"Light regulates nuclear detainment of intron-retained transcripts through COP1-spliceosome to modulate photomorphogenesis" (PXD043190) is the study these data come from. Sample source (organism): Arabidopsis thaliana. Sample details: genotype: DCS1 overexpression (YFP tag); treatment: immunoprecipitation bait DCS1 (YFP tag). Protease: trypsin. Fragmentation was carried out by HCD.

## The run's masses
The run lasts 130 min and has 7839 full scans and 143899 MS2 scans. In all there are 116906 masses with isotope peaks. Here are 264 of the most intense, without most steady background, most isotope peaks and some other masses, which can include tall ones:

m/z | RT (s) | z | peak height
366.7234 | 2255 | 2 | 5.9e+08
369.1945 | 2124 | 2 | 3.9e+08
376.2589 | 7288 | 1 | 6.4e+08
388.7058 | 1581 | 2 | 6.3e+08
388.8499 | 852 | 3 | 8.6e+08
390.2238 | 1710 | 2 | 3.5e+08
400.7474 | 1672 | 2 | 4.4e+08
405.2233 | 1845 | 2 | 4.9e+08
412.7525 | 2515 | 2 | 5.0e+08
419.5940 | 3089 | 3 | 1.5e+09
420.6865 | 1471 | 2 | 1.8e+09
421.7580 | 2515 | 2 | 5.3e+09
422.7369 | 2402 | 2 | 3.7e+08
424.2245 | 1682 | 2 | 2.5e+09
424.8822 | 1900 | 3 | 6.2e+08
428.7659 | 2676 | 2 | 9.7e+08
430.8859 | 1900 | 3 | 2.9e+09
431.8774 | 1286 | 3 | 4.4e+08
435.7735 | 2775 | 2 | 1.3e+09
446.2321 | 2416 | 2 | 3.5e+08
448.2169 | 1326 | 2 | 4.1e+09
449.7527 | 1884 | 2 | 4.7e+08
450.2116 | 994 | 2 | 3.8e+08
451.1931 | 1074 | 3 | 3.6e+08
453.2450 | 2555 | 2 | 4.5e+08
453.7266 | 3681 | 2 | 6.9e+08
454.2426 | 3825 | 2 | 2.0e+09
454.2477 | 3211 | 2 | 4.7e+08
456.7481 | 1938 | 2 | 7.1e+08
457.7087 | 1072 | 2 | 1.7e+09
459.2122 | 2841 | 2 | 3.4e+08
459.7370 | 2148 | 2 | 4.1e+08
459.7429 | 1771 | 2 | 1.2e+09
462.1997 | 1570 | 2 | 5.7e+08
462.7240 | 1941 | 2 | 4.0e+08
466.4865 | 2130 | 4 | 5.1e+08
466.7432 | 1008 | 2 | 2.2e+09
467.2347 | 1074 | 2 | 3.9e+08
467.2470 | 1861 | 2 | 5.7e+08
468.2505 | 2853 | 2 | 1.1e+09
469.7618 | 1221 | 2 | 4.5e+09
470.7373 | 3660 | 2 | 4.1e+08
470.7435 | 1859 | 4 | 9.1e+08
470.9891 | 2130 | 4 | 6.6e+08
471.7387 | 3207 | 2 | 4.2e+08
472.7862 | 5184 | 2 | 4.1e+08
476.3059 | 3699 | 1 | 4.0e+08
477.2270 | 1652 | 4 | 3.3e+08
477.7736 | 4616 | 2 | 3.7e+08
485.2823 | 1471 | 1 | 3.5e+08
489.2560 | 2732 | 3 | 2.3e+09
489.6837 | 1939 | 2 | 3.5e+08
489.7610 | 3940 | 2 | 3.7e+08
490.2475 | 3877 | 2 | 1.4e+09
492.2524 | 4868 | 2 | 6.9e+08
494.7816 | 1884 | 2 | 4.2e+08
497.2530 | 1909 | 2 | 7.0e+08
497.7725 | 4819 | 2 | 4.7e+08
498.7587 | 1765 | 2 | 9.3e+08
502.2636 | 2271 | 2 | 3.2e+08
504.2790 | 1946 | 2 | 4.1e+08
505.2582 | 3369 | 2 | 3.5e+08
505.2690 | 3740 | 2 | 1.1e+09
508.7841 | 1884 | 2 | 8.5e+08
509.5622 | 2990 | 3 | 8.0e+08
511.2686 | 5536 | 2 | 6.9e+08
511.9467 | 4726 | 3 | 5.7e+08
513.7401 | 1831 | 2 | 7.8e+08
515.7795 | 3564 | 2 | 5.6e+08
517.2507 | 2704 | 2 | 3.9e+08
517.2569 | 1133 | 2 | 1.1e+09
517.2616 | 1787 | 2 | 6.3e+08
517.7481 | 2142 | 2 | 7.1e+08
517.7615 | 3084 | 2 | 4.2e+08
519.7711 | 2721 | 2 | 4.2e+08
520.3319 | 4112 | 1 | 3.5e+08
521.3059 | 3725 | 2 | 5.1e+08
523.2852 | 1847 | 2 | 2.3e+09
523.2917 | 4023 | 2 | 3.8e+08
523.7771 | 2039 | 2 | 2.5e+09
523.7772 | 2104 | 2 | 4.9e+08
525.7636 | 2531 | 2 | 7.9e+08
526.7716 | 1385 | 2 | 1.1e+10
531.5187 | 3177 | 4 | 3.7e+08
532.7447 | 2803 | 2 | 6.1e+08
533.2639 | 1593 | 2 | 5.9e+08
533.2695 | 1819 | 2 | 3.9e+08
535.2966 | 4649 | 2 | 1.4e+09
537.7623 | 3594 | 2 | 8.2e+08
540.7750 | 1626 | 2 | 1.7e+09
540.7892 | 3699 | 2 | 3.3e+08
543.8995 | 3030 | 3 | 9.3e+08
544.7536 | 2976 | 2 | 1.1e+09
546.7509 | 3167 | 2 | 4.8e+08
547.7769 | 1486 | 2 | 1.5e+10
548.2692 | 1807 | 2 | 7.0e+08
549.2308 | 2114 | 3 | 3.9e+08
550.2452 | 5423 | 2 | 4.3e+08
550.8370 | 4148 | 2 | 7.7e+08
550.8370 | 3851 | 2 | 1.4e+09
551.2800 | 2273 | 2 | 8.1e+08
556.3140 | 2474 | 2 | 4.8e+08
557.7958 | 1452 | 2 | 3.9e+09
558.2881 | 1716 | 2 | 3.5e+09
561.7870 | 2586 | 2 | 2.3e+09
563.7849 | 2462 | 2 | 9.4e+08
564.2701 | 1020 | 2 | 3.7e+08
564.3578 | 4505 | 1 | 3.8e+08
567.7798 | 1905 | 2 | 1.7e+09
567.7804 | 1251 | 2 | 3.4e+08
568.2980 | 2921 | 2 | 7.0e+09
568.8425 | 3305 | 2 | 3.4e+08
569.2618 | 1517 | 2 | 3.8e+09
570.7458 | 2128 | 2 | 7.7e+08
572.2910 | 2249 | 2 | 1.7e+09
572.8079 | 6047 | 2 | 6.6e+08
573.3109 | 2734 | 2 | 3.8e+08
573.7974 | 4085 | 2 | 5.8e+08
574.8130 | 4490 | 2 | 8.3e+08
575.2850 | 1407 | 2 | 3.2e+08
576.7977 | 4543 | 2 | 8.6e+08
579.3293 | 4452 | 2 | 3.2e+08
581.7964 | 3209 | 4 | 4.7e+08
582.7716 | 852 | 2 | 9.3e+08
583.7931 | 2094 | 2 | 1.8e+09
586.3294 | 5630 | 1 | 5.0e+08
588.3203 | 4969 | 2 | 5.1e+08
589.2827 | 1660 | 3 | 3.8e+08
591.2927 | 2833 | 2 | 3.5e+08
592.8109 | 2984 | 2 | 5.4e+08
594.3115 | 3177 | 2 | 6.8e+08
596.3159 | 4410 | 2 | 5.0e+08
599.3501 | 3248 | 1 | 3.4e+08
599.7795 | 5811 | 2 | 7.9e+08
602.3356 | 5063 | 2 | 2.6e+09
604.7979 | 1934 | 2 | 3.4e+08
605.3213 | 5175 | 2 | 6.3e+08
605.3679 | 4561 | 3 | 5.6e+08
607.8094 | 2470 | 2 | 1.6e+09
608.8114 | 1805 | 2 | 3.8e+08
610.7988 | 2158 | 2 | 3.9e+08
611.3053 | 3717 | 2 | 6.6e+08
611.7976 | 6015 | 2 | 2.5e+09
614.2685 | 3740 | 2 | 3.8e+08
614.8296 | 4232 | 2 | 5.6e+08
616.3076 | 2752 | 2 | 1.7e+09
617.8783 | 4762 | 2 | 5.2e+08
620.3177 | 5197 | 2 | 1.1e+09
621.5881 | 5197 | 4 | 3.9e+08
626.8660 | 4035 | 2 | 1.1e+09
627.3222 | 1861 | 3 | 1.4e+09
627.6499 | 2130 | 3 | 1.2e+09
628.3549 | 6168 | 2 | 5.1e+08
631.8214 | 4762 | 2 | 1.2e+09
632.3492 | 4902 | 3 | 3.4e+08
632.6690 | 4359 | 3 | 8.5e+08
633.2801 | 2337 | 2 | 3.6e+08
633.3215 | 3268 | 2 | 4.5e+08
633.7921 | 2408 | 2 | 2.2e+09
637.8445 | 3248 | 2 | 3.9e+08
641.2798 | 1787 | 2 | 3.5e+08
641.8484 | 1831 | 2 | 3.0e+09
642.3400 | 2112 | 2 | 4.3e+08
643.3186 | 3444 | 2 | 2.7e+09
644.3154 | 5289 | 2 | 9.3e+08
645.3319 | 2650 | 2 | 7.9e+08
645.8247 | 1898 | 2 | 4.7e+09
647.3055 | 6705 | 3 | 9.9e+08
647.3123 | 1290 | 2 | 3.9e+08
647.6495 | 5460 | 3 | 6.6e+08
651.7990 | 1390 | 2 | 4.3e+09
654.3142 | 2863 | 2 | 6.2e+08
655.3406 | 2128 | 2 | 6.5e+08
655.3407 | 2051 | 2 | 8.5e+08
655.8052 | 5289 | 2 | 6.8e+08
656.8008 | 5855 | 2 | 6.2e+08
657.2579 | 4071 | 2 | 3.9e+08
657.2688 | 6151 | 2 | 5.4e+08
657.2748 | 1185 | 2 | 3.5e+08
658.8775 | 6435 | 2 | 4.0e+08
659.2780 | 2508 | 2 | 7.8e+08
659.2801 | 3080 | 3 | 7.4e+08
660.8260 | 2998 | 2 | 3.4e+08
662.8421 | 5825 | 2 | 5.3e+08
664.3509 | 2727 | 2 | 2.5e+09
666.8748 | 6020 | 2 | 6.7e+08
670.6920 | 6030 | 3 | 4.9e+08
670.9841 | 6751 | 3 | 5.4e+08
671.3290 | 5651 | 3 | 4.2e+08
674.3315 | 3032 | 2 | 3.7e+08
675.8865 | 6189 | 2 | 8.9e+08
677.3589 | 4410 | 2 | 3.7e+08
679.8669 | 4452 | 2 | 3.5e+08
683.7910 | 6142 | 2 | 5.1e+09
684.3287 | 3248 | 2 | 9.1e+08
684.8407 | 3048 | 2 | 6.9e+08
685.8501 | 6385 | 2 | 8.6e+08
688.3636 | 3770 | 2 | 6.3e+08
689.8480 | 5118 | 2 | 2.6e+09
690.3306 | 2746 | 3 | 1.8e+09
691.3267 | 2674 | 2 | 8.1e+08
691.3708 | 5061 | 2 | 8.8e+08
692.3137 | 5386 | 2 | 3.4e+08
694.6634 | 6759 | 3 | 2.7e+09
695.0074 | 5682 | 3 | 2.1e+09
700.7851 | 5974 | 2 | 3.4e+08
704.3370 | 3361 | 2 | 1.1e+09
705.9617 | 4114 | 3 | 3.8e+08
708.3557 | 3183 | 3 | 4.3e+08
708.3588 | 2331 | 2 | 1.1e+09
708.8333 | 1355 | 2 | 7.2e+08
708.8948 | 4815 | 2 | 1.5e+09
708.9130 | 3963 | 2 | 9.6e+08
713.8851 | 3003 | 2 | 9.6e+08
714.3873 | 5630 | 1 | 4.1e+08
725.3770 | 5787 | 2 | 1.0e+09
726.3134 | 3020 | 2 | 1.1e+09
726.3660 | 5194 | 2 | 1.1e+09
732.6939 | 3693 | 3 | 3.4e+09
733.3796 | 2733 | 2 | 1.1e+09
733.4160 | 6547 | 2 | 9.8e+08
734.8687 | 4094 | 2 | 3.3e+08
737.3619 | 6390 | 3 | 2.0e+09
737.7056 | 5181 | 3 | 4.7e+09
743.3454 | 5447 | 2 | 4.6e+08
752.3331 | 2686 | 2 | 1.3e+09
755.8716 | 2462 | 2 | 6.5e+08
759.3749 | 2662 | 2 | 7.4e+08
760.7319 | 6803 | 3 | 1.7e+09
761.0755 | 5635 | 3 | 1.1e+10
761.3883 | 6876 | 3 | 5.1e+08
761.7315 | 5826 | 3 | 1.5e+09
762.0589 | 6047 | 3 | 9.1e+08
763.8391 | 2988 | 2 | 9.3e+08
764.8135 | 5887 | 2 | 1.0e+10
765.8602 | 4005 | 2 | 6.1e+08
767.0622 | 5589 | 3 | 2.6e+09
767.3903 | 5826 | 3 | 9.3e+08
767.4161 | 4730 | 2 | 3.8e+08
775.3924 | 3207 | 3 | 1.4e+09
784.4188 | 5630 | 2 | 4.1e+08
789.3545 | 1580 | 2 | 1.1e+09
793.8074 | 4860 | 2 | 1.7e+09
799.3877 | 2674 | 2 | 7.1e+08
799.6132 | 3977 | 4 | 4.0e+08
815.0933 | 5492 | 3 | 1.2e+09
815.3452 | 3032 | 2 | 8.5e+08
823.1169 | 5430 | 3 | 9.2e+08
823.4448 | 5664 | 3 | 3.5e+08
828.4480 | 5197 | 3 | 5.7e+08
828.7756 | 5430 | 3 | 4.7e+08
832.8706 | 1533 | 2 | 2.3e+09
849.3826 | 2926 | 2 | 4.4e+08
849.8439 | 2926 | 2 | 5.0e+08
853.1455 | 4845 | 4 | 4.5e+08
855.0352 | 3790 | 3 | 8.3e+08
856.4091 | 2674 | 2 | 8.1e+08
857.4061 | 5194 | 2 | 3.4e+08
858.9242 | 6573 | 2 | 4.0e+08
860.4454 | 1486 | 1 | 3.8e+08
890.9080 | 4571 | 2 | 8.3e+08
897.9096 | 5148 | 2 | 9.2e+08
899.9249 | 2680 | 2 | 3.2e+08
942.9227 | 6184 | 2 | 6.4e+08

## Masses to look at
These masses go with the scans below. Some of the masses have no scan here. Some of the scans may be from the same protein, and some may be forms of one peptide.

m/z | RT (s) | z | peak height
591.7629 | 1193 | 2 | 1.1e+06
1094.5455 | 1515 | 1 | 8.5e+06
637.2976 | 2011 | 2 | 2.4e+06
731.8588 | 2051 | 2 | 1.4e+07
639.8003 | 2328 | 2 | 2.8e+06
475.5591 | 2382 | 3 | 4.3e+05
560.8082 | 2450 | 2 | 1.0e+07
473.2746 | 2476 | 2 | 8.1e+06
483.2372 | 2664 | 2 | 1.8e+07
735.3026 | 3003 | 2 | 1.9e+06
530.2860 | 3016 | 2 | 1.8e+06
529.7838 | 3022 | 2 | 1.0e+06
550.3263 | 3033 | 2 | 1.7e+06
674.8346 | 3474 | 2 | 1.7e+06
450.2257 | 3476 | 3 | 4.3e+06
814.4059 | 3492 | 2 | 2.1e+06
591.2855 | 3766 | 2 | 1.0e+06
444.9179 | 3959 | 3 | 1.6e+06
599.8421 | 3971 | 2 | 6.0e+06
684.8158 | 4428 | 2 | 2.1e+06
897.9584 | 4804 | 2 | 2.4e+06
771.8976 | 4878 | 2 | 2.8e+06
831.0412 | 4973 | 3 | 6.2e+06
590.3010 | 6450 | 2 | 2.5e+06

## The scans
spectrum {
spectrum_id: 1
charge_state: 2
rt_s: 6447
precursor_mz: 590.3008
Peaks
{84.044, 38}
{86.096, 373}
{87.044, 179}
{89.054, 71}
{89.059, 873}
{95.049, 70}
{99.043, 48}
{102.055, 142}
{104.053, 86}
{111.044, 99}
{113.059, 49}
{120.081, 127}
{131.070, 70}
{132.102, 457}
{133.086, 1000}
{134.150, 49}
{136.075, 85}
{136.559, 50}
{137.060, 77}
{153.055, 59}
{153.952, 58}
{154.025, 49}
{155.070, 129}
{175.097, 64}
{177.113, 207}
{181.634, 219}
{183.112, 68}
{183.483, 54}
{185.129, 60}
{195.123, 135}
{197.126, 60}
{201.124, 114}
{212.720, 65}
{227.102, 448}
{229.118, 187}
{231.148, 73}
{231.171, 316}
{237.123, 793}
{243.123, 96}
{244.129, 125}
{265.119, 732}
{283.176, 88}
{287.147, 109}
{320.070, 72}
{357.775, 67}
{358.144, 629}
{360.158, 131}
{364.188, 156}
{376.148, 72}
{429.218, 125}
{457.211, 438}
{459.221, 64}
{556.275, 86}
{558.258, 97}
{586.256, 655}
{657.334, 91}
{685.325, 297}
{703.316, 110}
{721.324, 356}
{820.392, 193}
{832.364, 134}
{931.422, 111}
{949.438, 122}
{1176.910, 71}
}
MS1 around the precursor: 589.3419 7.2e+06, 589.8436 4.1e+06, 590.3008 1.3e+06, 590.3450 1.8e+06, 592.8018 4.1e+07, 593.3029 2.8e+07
Possible identities:
* TYVPEMVEVL [99%]
From: Probable mitochondrial-processing peptidase subunit alpha-1, mitochondrial (MPPalpha1, Q9ZU25) (or a close relative)
Ions assigned:
a2 237.123
b2 265.119
internal PEMVE 586.256
internal PEM 358.144
y1 132.102
internal VPEM 457.211
immonium L/I 86.096
b6 721.324
y2 231.171
internal PEMVEV 685.325
b7 820.392
b3 364.188
immonium E 102.055
internal EMV 360.158
b8 949.438
b8-H2O 931.422
b6-H2O 703.316
immonium M 104.053
immonium Y 136.075
immonium E-H2O 84.044

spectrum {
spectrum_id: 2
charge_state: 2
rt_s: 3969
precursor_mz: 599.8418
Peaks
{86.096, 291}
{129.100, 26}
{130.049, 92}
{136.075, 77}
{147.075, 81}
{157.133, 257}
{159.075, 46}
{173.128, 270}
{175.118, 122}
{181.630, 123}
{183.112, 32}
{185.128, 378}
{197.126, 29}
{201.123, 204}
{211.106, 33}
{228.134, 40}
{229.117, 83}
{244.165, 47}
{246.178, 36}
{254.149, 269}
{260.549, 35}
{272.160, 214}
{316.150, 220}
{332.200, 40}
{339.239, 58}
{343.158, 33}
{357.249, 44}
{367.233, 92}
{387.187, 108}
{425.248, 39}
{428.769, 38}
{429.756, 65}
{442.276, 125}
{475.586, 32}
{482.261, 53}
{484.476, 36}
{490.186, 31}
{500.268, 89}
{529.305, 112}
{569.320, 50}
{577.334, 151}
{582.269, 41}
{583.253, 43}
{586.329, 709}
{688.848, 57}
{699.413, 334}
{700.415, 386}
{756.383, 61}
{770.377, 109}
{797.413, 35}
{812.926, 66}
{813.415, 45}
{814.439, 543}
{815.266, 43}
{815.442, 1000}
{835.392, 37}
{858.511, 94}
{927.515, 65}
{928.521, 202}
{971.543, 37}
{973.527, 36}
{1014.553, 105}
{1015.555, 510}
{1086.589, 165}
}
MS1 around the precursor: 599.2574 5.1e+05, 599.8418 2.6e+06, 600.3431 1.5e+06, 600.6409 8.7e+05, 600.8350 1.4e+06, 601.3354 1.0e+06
Possible identities:
* IASIDIGSPAVR [99%]
From: Transducin/WD40 repeat-like superfamily protein (TWD40-1, F4J0P2)
Ions assigned:
y6 586.329
y8 814.439
b2 185.128
y7 699.413
immonium L/I 86.096
internal SI-CO 173.128
b3-H2O 254.149
a2 157.133
internal SID 316.150
b3 272.160
internal SI 201.123
y4 442.276
y1 175.118
y5 529.305
internal ASID 387.187
y10 1014.553
b4-H2O 367.233
b5 500.268
internal ID 229.117
y9 927.515
b5-H2O 482.261
a3 244.165
internal AS 159.075
y4-NH3 425.248
y8-NH3 797.413
internal SI-H2O 183.112

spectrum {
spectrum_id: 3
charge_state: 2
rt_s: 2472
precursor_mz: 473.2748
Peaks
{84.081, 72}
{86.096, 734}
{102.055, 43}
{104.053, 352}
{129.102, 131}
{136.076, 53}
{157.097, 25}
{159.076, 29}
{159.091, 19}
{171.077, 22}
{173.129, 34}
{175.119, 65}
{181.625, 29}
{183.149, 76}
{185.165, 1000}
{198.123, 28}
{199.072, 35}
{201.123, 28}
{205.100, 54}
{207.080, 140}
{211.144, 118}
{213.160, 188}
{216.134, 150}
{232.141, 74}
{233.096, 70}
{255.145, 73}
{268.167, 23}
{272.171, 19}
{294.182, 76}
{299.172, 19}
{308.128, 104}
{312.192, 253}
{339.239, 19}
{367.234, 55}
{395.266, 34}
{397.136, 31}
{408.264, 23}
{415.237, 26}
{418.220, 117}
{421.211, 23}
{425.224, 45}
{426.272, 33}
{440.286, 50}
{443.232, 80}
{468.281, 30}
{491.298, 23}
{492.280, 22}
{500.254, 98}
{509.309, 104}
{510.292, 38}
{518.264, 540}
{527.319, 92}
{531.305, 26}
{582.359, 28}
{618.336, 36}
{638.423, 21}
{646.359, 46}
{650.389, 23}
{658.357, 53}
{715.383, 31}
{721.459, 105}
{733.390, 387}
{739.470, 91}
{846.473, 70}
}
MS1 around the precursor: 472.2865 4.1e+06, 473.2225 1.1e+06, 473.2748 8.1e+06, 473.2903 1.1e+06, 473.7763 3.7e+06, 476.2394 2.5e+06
Possible identities:
* VISKPLTMG [99%]
From: Probable mitochondrial-processing peptidase subunit alpha-1, mitochondrial (MPPalpha1, Q9ZU25)
Ions assigned:
a2 185.165
immonium L/I 86.096
y5 518.264
y7 733.390
immonium M 104.053
internal PLT 312.192
b2 213.160
internal SK 216.134
y2 207.080
internal PL 211.144
b7-H2O 721.459
y3 308.128
y5-H2O 500.254
b7 739.470
internal PLTM 443.232
internal PLT-H2O 294.182
internal PL-CO 183.149
immonium K-NH3 84.081
y8 846.473
internal TM 233.096
internal TM-CO 205.100
internal KPLT 440.286
y6 646.359
internal IS-CO 173.129
internal ISKP 426.272
y7-H2O 715.383
internal IS 201.123
internal SK-H2O 198.123
y4 421.211
b6 638.423
internal KPL 339.239

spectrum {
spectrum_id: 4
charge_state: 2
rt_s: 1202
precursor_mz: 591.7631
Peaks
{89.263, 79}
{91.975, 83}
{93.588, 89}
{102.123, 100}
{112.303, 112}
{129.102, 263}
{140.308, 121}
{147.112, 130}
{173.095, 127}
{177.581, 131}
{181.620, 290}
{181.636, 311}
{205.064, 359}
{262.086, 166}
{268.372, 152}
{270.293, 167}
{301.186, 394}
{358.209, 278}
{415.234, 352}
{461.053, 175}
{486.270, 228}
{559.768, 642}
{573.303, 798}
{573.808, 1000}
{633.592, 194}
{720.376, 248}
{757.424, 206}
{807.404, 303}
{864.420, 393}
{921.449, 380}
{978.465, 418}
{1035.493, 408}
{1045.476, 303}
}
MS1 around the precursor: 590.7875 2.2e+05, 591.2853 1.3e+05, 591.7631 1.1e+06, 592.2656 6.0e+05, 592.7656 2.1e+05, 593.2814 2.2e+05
Possible identities:
* M(+15.99)GGGGSFSAGGPGK [99%]
From: Probable mitochondrial-processing peptidase subunit alpha-1, mitochondrial (MPPalpha1, Q9ZU25) (or a close relative)
Ions assigned:
y7 573.303
prec-CH4SO++ 559.768
y12 978.465
y13 1035.493
y3 301.186
y10 864.420
y11 921.449
b2 205.064
y5 415.234
y9 807.404
y4 358.209
y1-H2O 129.102
y8 720.376
y6 486.270
b3 262.086
y1 147.112

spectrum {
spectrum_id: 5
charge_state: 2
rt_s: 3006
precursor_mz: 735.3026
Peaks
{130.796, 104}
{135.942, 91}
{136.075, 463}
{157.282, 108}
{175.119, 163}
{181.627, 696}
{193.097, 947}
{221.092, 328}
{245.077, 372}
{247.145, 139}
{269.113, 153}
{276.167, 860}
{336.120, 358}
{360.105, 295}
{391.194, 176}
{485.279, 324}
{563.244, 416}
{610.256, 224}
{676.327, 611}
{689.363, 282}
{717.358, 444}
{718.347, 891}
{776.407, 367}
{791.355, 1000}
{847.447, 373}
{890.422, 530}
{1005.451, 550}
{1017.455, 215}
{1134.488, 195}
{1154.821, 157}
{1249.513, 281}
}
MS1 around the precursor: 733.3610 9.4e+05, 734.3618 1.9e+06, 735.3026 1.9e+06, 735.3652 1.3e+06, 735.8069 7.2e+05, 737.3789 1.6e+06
Possible identities:
* GYDEDVDLGDDTR [99%]
From: Alanine--tRNA ligase, chloroplastic/mitochondrial (EMB86, Q9FFC7)
Ions assigned:
y7 791.355
a2 193.097
y2 276.167
y6 676.327
y9 1005.451
y8 890.422
immonium Y 136.075
y5 563.244
internal DE 245.077
b3 336.120
b2 221.092
internal DED 360.105
y11 1249.513
y10 1134.488
y3 391.194
y1 175.119

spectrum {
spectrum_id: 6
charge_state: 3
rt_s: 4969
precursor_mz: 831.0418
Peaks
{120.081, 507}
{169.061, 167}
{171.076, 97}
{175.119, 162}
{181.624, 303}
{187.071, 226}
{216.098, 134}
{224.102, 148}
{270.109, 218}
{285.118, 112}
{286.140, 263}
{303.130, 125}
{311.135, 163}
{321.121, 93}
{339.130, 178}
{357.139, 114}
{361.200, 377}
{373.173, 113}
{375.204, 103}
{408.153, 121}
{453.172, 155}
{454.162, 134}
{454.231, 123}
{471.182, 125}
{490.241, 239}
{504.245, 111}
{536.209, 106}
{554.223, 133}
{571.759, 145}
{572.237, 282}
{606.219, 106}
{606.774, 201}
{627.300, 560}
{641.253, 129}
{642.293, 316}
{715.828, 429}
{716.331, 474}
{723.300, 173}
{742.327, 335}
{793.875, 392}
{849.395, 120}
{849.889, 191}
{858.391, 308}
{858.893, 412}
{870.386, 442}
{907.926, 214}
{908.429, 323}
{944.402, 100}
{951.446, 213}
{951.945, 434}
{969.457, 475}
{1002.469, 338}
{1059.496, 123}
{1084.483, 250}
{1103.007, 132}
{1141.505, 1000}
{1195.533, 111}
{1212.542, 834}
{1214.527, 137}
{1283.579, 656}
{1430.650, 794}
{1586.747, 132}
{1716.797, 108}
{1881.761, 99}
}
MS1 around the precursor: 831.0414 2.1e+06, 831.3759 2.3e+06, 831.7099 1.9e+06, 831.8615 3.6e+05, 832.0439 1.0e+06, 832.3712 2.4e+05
Possible identities:
* EGTSNTSVEGVFAAGDVQDHEWR [99%]
From: NADPH-dependent thioredoxin reductase 3 (NTRC, O22229)
Ions assigned:
y9 1141.505
y10 1212.542
y12 1430.650
y11 1283.579
y4 627.300
immonium F 120.081
y7 969.457
y12++ iso1 716.331
y6 870.386
y17++ iso1 951.945
y12++ 715.828
y15++ iso1 858.893
y14++ 793.875
y2 361.200
y5 742.327
y16++ iso1 908.429
y11++ 642.293
y15++ 858.391
b6-H2O 572.237
internal VEG 286.140
y8 1084.483
y3 490.241
b2 187.071
b3-H2O 270.109
y16++ 907.926
y17++ 951.446
y10++ 606.774
b2-H2O 169.061
y1 175.119
internal NT 216.098
y14 1586.747
internal TSN 303.130
b5-H2O 471.182
y15-H2O++ 849.395
b4-H2O 357.139
internal SVEG 373.173
internal TSN-H2O 285.118
internal GVFA 375.204
b10-H2O 944.402

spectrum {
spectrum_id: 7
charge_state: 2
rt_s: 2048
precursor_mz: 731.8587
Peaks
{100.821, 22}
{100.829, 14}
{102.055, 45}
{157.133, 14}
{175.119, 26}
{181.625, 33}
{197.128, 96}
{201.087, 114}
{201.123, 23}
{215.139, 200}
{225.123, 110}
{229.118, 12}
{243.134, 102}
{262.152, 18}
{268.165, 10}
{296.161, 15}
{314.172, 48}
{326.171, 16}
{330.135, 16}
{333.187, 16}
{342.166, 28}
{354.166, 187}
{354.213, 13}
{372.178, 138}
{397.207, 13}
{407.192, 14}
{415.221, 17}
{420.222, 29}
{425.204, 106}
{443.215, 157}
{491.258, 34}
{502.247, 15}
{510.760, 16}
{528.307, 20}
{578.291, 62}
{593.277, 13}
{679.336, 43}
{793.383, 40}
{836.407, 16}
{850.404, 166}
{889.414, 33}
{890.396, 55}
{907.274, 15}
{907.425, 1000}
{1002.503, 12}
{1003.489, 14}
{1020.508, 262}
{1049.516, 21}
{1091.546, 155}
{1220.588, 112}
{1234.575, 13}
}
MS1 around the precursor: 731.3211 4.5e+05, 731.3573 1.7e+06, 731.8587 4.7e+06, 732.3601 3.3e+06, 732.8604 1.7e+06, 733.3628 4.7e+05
Possible identities:
* EIEAIGGNTSASASR [99%]
From: Probable mitochondrial-processing peptidase subunit alpha-1, mitochondrial (MPPalpha1, Q9ZU25) (or a close relative)
Ions assigned:
y10 907.425
y11 1020.508
a2 215.139
b3-H2O 354.166
y9 850.404
b4 443.215
y12 1091.546
b3 372.178
internal EA 201.087
y13 1220.588
b2-H2O 225.123
b4-H2O 425.204
b2 243.134
y6 578.291
y10-NH3 890.396
internal IEA 314.172
a1 102.055
y7 679.336
y8 793.383
y5 491.258
y10-H2O 889.414
y4 420.222
y1 175.119
y2 262.152
a4 415.221
y11++ 510.760
y3 333.187
internal IEA-H2O 296.161
y11-NH3++ 502.247
y11-NH3 1003.489
y11-H2O 1002.503

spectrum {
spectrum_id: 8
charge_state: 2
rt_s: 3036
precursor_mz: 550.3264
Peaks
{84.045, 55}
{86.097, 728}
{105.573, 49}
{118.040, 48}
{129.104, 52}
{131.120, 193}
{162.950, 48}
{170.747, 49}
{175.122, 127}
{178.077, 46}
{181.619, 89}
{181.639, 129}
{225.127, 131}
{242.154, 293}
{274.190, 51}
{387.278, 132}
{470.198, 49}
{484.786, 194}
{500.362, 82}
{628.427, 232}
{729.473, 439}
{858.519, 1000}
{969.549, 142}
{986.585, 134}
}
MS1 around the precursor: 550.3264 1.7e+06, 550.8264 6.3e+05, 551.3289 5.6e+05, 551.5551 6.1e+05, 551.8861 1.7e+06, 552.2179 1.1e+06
Possible identities:
* IQETGAILVR [99%]
From: O-fucosyltransferase 15 (OFUT15, F4HYR4)
Ions assigned:
y8 858.519
immonium L/I 86.097
y7 729.473
b2 242.154
y6 628.427
y9-H2O++ 484.786
y9-NH3 969.549
y9 986.585
y3 387.278
b2-NH3 225.127
y1 175.122
y4 500.362
immonium E-H2O 84.045
y2 274.190

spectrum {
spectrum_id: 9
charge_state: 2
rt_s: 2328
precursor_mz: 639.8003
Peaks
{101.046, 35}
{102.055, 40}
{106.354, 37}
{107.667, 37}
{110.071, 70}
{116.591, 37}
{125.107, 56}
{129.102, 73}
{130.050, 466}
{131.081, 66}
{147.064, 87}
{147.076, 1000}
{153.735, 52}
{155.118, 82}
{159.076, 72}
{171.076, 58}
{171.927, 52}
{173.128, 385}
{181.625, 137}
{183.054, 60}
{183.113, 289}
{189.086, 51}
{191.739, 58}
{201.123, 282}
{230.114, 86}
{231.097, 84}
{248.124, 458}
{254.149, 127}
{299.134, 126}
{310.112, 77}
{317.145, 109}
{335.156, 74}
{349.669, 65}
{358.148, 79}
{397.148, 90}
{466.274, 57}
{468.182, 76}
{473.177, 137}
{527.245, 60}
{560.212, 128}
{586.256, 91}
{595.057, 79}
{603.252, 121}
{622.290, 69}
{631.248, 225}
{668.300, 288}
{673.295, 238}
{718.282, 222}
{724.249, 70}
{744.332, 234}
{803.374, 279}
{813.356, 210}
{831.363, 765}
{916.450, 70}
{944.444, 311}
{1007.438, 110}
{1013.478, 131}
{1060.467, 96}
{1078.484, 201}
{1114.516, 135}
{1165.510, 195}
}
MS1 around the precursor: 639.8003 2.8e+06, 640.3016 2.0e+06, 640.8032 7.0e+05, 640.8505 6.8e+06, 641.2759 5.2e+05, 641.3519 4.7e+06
Possible identities:
* LSASDGHYISTQ [99%]
From: Transducin/WD40 repeat-like superfamily protein (TWD40-1, F4J0P2)
Ions assigned:
y1 147.076
b8 831.363
y1-NH3 130.050
y2 248.124
a2 173.128
b9 944.444
b2-H2O 183.113
b7 668.300
b2 201.123
b8-H2O 813.356
y10 1078.484
y11 1165.510
internal DGHY 473.177
b11-H2O 1114.516
b3-H2O 254.149
y9 1007.438
y3-H2O 317.145
y10-H2O 1060.467
internal SDGH 397.148
y2-H2O 230.114
y2-NH3 231.097
internal GHY 358.148
internal DGH 310.112
y3 335.156
internal SA 159.076
a9 916.450
immonium H 110.071
internal SA-CO 131.081
internal ST-H2O 171.076
internal ST 189.086

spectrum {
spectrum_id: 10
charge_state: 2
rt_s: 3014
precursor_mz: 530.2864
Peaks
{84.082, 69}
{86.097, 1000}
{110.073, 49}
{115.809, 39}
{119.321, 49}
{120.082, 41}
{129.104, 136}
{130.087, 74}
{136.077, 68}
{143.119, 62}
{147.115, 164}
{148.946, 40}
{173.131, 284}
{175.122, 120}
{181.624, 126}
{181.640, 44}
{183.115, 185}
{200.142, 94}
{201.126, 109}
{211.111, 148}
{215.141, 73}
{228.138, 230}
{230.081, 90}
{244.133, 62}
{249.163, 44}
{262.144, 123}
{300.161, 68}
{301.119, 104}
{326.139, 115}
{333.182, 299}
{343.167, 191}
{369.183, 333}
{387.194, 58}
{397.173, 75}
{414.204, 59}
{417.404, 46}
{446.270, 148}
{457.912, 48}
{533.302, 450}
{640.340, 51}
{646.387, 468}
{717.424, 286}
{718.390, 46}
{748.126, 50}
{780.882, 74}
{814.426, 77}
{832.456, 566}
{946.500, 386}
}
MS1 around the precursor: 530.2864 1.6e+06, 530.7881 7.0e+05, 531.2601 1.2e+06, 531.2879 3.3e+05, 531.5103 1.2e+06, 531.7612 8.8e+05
Possible identities:
* LNDALSIADK [99%]
From: Alanine--tRNA ligase, chloroplastic/mitochondrial (EMB86, Q9FFC7)
Ions assigned:
immonium L/I 86.097
y8 832.456
y6 646.387
y5 533.302
y9 946.500
y3 333.182
y7 717.424
internal LS-CO 173.131
b2 228.138
b3 343.167
internal LS-H2O 183.115
y1 147.115
b2-NH3 211.111
y4 446.270
y1-H2O 129.104
y2 262.144
b3-NH3 326.139
internal LS 201.126
internal NDA 301.119
a2 200.142
internal ND 230.081
y1-NH3 130.087
immonium K-NH3 84.082
internal DAL 300.161
y2-H2O 244.133
b4 414.204
internal DALS 387.194

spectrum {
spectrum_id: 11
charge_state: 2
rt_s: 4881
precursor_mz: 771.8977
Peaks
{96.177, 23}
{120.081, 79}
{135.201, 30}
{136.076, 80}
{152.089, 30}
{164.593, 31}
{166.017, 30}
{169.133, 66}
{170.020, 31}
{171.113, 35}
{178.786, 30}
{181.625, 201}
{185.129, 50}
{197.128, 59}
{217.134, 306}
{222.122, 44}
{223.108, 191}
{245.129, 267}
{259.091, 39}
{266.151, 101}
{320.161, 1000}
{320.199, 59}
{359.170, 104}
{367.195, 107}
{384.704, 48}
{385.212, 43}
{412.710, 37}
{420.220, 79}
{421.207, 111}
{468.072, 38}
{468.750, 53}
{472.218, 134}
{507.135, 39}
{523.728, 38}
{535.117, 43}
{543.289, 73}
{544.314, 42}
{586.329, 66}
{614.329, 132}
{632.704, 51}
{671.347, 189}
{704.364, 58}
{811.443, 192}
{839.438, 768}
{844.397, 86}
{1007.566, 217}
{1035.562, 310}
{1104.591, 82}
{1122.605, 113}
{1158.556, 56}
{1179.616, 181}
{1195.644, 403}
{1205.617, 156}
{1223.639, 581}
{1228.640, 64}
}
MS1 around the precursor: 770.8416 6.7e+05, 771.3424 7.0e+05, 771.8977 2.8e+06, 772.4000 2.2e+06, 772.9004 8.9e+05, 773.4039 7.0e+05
Possible identities:
* RSDALAGPAPVSTPFG [99%]
From: Transducin/WD40 repeat-like superfamily protein (TWD40-1, F4J0P2)
Ions assigned:
y3 320.161
b9 839.438
b13 1223.639
a13 1195.644
b11 1035.562
internal PF-CO 217.134
internal PF 245.129
a11 1007.566
a9 811.443
y2 223.108
b7 671.347
b13-H2O 1205.617
b6 614.329
b12 1122.605
y4 421.207
b3 359.170
internal PAP 266.151
b12-H2O 1104.591
b9++ 420.220
immonium F 120.081
b5 543.289
a6 586.329
internal PV-CO 169.133
internal PV 197.128
y7 704.364
b10++ 468.750
internal AL 185.129
b8++ 384.704
internal PVST 385.212

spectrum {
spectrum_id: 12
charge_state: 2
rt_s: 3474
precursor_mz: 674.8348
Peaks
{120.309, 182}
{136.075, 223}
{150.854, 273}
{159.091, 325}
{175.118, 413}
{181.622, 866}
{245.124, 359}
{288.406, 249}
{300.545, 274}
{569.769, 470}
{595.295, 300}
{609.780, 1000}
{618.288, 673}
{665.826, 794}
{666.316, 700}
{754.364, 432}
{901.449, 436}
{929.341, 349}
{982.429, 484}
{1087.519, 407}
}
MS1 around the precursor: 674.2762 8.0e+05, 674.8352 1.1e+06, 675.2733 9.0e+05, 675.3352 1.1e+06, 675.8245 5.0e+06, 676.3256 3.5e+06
Possible identities:
* LPREEEFWSR [99%]
From: NADPH-dependent thioredoxin reductase 3 (NTRC, O22229)
Ions assigned:
y9-NH3++ 609.780
prec-H2O++ 665.826
prec-NH3++ 666.316
y9++ 618.288
y7 982.429
y8++ 569.769
b7 901.449
b6 754.364
y1 175.118
b8 1087.519
y2-NH3 245.124
immonium W 159.091
y4 595.295

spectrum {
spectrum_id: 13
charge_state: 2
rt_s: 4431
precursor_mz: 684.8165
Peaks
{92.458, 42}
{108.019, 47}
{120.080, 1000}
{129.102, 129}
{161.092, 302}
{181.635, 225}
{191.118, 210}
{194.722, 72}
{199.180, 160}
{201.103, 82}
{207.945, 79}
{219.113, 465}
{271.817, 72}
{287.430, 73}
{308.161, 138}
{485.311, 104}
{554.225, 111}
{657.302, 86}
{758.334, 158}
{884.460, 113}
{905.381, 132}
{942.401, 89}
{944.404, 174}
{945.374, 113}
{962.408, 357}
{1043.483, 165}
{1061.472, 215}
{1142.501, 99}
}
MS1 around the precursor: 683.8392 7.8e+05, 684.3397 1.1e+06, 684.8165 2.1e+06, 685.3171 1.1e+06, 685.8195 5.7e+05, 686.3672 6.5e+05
Possible identities:
* EGTSNTSVEGVFAA [90%]
From: NADPH-dependent thioredoxin reductase 3 (NTRC, O22229)
Ions assigned:
immonium F 120.080
internal FA 219.113
b10 962.408
y2 161.092
b11 1061.472
internal FA-CO 191.118
b10-H2O 944.404
b8-H2O 758.334
y3 308.161
b9 905.381
b10-NH3 945.374

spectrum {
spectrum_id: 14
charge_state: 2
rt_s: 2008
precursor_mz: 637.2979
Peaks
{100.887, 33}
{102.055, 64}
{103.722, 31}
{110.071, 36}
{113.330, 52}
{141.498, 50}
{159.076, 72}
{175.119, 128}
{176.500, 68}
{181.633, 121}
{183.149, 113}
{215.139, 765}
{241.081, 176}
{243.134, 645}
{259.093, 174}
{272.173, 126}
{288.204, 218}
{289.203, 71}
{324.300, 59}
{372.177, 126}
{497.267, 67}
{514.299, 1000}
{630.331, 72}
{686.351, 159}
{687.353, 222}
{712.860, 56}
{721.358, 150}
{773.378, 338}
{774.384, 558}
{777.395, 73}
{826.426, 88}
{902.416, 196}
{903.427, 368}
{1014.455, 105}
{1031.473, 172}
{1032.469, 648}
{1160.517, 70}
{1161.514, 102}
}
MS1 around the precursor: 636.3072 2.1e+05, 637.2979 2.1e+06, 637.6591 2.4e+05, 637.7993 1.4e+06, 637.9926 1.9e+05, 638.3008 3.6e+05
Possible identities:
* LEEESGDPELR [99%]
From: Transducin/WD40 repeat-like superfamily protein (TWD40-1, F4J0P2)
Ions assigned:
y4 514.299
a2 215.139
b2 243.134
y7 773.378
y2 288.204
y8 902.416
internal EE-H2O 241.081
internal EE 259.093
y9 1031.473
y6 686.351
y1 175.119
b3 372.177
y10 1160.517
y4-NH3 497.267
immonium E 102.055

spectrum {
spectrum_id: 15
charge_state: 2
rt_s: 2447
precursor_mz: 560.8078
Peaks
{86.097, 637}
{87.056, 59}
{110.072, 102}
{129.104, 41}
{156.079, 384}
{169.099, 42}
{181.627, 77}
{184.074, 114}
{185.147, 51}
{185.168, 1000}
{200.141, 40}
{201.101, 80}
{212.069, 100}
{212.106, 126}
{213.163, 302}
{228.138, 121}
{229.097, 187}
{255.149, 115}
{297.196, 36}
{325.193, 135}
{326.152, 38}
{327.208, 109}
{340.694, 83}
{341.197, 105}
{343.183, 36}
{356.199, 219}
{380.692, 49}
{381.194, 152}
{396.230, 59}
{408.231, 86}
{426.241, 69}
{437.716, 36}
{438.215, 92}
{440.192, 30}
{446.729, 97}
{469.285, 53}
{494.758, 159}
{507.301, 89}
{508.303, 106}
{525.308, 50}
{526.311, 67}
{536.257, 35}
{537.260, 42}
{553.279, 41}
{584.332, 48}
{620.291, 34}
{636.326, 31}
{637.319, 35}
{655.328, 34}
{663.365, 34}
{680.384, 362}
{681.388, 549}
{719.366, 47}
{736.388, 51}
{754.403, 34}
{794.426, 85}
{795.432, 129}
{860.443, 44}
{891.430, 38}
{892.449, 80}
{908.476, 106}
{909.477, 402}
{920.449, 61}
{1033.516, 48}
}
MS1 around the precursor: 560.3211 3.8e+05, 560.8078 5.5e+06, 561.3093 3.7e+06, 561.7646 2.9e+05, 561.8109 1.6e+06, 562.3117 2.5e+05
Possible identities:
* VINNPNITVH [99%]
From: NADPH-dependent thioredoxin reductase 3 (NTRC, O22229)
Ions assigned:
a2 185.168
immonium L/I 86.097
y1 156.079
y6 680.384
b2 213.163
y3 356.199
internal NN 229.097
internal PNI 325.193
internal NP 212.106
internal IN 228.138
y2 255.149
b3 327.208
y8 908.476
immonium H 110.072
y7 794.426
y6++ 340.694
internal NN-CO 201.101
internal PNIT 426.241
immonium N 87.056
y4 469.285
internal PNITV 525.308
internal IN-CO 200.141
internal NNP 326.152
internal NNPN 440.192

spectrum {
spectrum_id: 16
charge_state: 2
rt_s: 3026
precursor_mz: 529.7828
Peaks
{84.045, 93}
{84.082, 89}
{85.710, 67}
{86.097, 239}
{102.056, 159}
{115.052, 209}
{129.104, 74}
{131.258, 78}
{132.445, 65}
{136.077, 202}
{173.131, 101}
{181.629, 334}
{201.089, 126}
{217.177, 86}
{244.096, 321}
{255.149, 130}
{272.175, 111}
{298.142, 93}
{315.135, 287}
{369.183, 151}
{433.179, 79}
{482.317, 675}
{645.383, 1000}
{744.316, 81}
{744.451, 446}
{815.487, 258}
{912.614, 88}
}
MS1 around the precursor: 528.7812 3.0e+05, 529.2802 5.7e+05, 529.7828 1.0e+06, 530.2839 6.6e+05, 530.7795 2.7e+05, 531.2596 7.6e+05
Possible identities:
* GGEAVYPLPR [99%]
From: Transducin/WD40 repeat-like superfamily protein (TWD40-1, F4J0P2)
Ions assigned:
y5 645.383
y4 482.317
y6 744.451
b3 244.096
b4 315.135
y7 815.487
immonium L/I 86.097
b2 115.052
immonium Y 136.077
immonium E 102.056
y2-NH3 255.149
internal EA 201.089
y2 272.175
immonium E-H2O 84.045

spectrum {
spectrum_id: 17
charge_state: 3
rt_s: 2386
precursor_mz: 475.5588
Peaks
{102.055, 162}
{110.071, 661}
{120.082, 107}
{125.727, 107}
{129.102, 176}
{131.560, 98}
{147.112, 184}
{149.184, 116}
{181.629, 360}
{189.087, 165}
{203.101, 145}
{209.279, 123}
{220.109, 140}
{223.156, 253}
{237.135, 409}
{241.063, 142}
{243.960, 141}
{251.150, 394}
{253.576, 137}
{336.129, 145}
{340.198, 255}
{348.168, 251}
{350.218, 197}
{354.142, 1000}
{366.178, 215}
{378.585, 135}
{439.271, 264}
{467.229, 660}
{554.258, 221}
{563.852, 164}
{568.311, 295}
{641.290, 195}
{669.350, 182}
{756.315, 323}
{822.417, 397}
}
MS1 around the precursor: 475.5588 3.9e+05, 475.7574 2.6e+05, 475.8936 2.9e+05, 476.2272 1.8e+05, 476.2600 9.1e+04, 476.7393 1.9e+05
Possible identities:
* SEHISSDTEVHLA [99%]
From: Transducin/WD40 repeat-like superfamily protein (TWD40-1, F4J0P2)
Ions assigned:
b3 354.142
immonium H 110.071
b4 467.229
internal VH 237.135
internal HI 251.150
b7 756.315
y5 568.311
y4 439.271
y3 340.198
internal HI-CO 223.156
internal EVH-H2O 348.168
b5 554.258
internal EVH 366.178
internal VHL 350.218
b6 641.290
y6 669.350
a2 189.087
immonium E 102.055
b3-H2O 336.129

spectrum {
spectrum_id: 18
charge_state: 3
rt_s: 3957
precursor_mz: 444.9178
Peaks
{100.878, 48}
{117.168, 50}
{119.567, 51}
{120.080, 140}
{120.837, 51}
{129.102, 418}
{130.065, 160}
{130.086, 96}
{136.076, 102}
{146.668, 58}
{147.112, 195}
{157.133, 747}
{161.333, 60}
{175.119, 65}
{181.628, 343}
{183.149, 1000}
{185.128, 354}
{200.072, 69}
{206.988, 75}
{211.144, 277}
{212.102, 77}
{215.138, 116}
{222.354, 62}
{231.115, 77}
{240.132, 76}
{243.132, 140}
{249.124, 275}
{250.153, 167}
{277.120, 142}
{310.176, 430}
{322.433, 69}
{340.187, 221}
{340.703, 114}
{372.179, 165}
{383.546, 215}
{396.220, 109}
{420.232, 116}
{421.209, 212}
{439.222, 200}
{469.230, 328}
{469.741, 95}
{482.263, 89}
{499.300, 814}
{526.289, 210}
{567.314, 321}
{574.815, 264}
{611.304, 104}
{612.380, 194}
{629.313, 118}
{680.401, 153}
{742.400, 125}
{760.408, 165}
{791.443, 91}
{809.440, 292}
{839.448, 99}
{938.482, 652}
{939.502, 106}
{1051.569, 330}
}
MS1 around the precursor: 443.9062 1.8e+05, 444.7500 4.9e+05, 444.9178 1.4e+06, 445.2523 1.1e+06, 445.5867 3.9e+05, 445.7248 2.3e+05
Possible identities:
* LAPLEEIKEYK [99%]
From: Protein POST-ILLUMINATION CHLOROPHYLL FLUORESCENCE INCREASE, chloroplastic (PIFI, Q9LVZ5)
Ions assigned:
internal PL-CO 183.149
a2 157.133
y7 938.482
y2 310.176
y1-H2O 129.102
b2 185.128
y8 1051.569
internal PLEE 469.230
y4 567.314
y6 809.440
internal PL 211.144
y9++ 574.815
internal PLE 340.187
y9+++ 383.546
y3-H2O 421.209
y8++ 526.289
y3 439.222
y1 147.112
internal LEE 372.179
y5 680.401
internal LE 243.132
internal LE-CO 215.138
y5++ 340.703
y6-H2O++ 396.220
immonium Y 136.076
y1-NH3 130.086
y7++ 469.741

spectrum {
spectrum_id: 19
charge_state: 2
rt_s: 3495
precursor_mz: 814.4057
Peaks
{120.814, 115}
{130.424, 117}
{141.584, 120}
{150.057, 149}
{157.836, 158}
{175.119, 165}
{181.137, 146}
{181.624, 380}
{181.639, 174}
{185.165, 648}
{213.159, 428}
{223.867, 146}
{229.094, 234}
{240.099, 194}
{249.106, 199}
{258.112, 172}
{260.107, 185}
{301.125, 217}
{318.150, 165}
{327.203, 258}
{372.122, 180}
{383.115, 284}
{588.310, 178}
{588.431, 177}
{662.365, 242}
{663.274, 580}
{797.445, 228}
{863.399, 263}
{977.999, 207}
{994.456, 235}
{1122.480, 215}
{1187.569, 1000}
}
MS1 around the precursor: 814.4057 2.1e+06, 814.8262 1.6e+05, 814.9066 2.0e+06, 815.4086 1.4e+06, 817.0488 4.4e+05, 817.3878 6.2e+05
Compared with scan 15, the neutral mass is about 507.20 Da heavier. Recurring here: that scan's b2 and b3. Shifted by that mass: that scan's y1 to 663.274 (y5 here), y3 to 863.399 (y7 here), y6 to 1187.569 (y10 here).
Possible identities:
* VINNPNITVHYNTE [90%]
From: NADPH-dependent thioredoxin reductase 3 (NTRC, O22229)
Ions assigned:
y10 1187.569
a2 185.165
y5 663.274
b2 213.159
y7 863.399
b3 327.203
internal PNITVH 662.365
internal NN 229.094
y2 249.106

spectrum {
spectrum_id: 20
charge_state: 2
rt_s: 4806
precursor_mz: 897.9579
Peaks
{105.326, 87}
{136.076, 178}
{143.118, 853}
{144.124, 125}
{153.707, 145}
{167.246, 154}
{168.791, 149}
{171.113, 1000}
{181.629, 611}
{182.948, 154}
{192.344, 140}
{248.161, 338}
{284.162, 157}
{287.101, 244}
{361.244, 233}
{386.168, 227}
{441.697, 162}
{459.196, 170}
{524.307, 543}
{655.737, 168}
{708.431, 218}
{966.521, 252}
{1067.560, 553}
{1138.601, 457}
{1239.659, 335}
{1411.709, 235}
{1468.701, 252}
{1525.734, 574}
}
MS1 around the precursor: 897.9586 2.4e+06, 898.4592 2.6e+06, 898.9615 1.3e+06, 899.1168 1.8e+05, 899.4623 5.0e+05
Possible identities:
* AVVGGGDTATEEALYLTK [99%]
From: NADPH-dependent thioredoxin reductase 3 (NTRC, O22229)
Ions assigned:
b2 171.113
a2 143.118
y15 1525.734
y9 1067.560
y4 524.307
y10 1138.601
y2 248.161
y11 1239.659
y8 966.521
y14 1468.701
internal GGGD 287.101
y13 1411.709
y3 361.244
y6 708.431
immonium Y 136.076

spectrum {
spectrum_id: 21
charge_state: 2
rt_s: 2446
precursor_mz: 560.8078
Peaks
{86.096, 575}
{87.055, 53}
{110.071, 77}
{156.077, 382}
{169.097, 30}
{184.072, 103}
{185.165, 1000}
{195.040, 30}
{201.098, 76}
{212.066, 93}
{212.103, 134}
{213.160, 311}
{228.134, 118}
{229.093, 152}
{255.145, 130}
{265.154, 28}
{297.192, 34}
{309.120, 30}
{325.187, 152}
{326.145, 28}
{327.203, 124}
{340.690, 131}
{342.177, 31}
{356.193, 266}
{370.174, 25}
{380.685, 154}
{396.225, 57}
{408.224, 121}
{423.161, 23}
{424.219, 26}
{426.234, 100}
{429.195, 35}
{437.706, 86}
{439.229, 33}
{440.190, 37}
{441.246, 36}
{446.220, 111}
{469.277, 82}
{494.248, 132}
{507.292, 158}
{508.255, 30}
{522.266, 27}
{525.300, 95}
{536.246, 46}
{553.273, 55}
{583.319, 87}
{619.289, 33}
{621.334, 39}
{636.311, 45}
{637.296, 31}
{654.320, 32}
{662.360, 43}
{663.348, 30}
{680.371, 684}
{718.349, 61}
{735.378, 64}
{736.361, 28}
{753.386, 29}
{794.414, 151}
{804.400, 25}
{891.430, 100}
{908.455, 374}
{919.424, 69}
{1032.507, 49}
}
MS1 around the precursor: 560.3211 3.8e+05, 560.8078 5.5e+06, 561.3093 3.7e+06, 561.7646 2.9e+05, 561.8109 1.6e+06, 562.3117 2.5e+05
The same precursor as scan 15 and at about the same time. Recurring here: that scan's y1, y2, y3, y4, y6, y6++, y7 and y8.
Possible identities:
* VINNPNITVH [99%]
From: NADPH-dependent thioredoxin reductase 3 (NTRC, O22229)
Ions assigned:
a2 185.165
y6 680.371
immonium L/I 86.096
y1 156.077
y8 908.455
b2 213.160
y3 356.193
internal NN 229.093
internal PNI 325.187
y7 794.414
internal NP 212.103
y6++ 340.690
y2 255.145
b3 327.203
internal IN 228.134
y8-NH3++ 446.220
internal PNIT 426.234
y8-NH3 891.430
internal PNITV 525.300
y5 583.319
y4 469.277
immonium H 110.071
internal NN-CO 201.098
immonium N 87.055
y6-H2O 662.360
internal NNPN 440.190
b4 441.246
internal INNP 439.229
internal INN 342.177
y6-NH3 663.348
internal NNP 326.145
b4-NH3 424.219

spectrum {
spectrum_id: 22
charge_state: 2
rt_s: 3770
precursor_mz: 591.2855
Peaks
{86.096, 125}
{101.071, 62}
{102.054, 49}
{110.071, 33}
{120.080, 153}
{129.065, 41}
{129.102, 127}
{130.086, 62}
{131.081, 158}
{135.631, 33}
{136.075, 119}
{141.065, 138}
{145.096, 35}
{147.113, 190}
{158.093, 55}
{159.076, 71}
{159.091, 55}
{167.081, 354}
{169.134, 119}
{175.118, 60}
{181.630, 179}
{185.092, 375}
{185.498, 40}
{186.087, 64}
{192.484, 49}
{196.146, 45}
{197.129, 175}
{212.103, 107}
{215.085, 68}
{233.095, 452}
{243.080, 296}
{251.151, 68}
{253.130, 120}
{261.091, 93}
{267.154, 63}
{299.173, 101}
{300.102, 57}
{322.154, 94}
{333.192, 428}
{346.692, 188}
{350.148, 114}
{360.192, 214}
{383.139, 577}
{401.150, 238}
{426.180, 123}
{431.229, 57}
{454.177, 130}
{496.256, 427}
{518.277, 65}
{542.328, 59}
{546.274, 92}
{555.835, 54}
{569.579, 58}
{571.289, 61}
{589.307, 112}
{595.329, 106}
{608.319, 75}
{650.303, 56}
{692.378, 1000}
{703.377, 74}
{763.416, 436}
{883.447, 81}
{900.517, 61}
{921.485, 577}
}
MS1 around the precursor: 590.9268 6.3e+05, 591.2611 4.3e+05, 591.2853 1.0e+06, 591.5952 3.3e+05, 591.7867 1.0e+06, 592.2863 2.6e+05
Possible identities:
* EMGTAPVYWK [99%]
From: Protein POST-ILLUMINATION CHLOROPHYLL FLUORESCENCE INCREASE, chloroplastic (PIFI, Q9LVZ5)
Ions assigned:
y5 692.378
y8 921.485
a2 233.095
y6 763.416
y2 333.192
y3 496.256
b2-H2O 243.080
b4-H2O 401.150
internal PVY 360.192
y1 147.113
y5++ 346.692
internal PV 197.129
internal GT-CO 131.081
internal GT-H2O 141.065
y1-H2O 129.102
internal PV-CO 169.134
immonium Y 136.075
internal YW 350.148
y4 595.329
internal YW-CO 322.154
b2 261.091
internal PVYW 546.274
internal GT 159.076
y1-NH3 130.086
internal APVY 431.229
b3-H2O 300.102
immonium W 159.091
a1 102.054

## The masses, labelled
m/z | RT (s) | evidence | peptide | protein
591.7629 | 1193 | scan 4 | M(+15.99)GGGGSFSAGGPGK | MPPalpha1 (or a close relative)
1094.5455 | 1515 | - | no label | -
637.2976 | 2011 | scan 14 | LEEESGDPELR | TWD40-1
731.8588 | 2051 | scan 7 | EIEAIGGNTSASASR | MPPalpha1 (or a close relative)
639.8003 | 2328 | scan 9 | LSASDGHYISTQ | TWD40-1
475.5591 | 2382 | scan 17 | SEHISSDTEVHLA | TWD40-1
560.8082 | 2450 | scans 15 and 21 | VINNPNITVH | NTRC
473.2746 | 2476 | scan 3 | VISKPLTMG | MPPalpha1
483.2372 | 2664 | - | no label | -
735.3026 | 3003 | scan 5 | GYDEDVDLGDDTR | EMB86
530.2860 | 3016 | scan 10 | LNDALSIADK | EMB86
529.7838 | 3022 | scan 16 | GGEAVYPLPR | TWD40-1
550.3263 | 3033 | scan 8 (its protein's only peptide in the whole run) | IQETGAILVR | OFUT15 (rests on one peptide)
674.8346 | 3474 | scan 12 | LPREEEFWSR | NTRC
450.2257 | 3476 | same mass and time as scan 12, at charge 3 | LPREEEFWSR | NTRC
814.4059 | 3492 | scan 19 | VINNPNITVHYNTE | NTRC
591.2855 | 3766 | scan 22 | EMGTAPVYWK | PIFI
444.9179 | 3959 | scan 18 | LAPLEEIKEYK | PIFI
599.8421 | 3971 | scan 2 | IASIDIGSPAVR | TWD40-1
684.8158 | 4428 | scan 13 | EGTSNTSVEGVFAA | NTRC
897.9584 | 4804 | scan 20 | AVVGGGDTATEEALYLTK | NTRC
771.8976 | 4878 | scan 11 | RSDALAGPAPVSTPFG | TWD40-1
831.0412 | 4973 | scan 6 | EGTSNTSVEGVFAAGDVQDHEWR | NTRC
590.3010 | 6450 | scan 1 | TYVPEMVEVL | MPPalpha1 (or a close relative)

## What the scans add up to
- Scans 1, 3, 4 and 7: 4 peptides of Probable mitochondrial-processing peptidase subunit alpha-1, mitochondrial (MPPalpha1, Q9ZU25). These scans cover residues 142-156, 168-177, 335-348 and 476-484 of its 503 residues. 3 of the peptides could also come from a close relative.
- Scans 2, 9, 11, 14, 16 and 17: 6 peptides of Transducin/WD40 repeat-like superfamily protein (TWD40-1, F4J0P2). These scans cover residues 55-66, 106-118, 309-318, 655-666, 968-978 and 1599-1614 of its 1614 residues.
- Scans 5 and 10: 2 peptides of Alanine--tRNA ligase, chloroplastic/mitochondrial (EMB86, Q9FFC7). These scans cover residues 255-267 and 455-464 of its 978 residues.
- Scans 6, 12, 13, 15, 19, 20 and 21: 6 peptides of NADPH-dependent thioredoxin reductase 3 (NTRC, O22229). These scans cover residues 203-212, 233-250, 274-287 and 349-371 of its 529 residues.
- Scans 18 and 22: 2 peptides of Protein POST-ILLUMINATION CHLOROPHYLL FLUORESCENCE INCREASE, chloroplastic (PIFI, Q9LVZ5). These scans cover residues 53-63 and 71-80 of its 268 residues.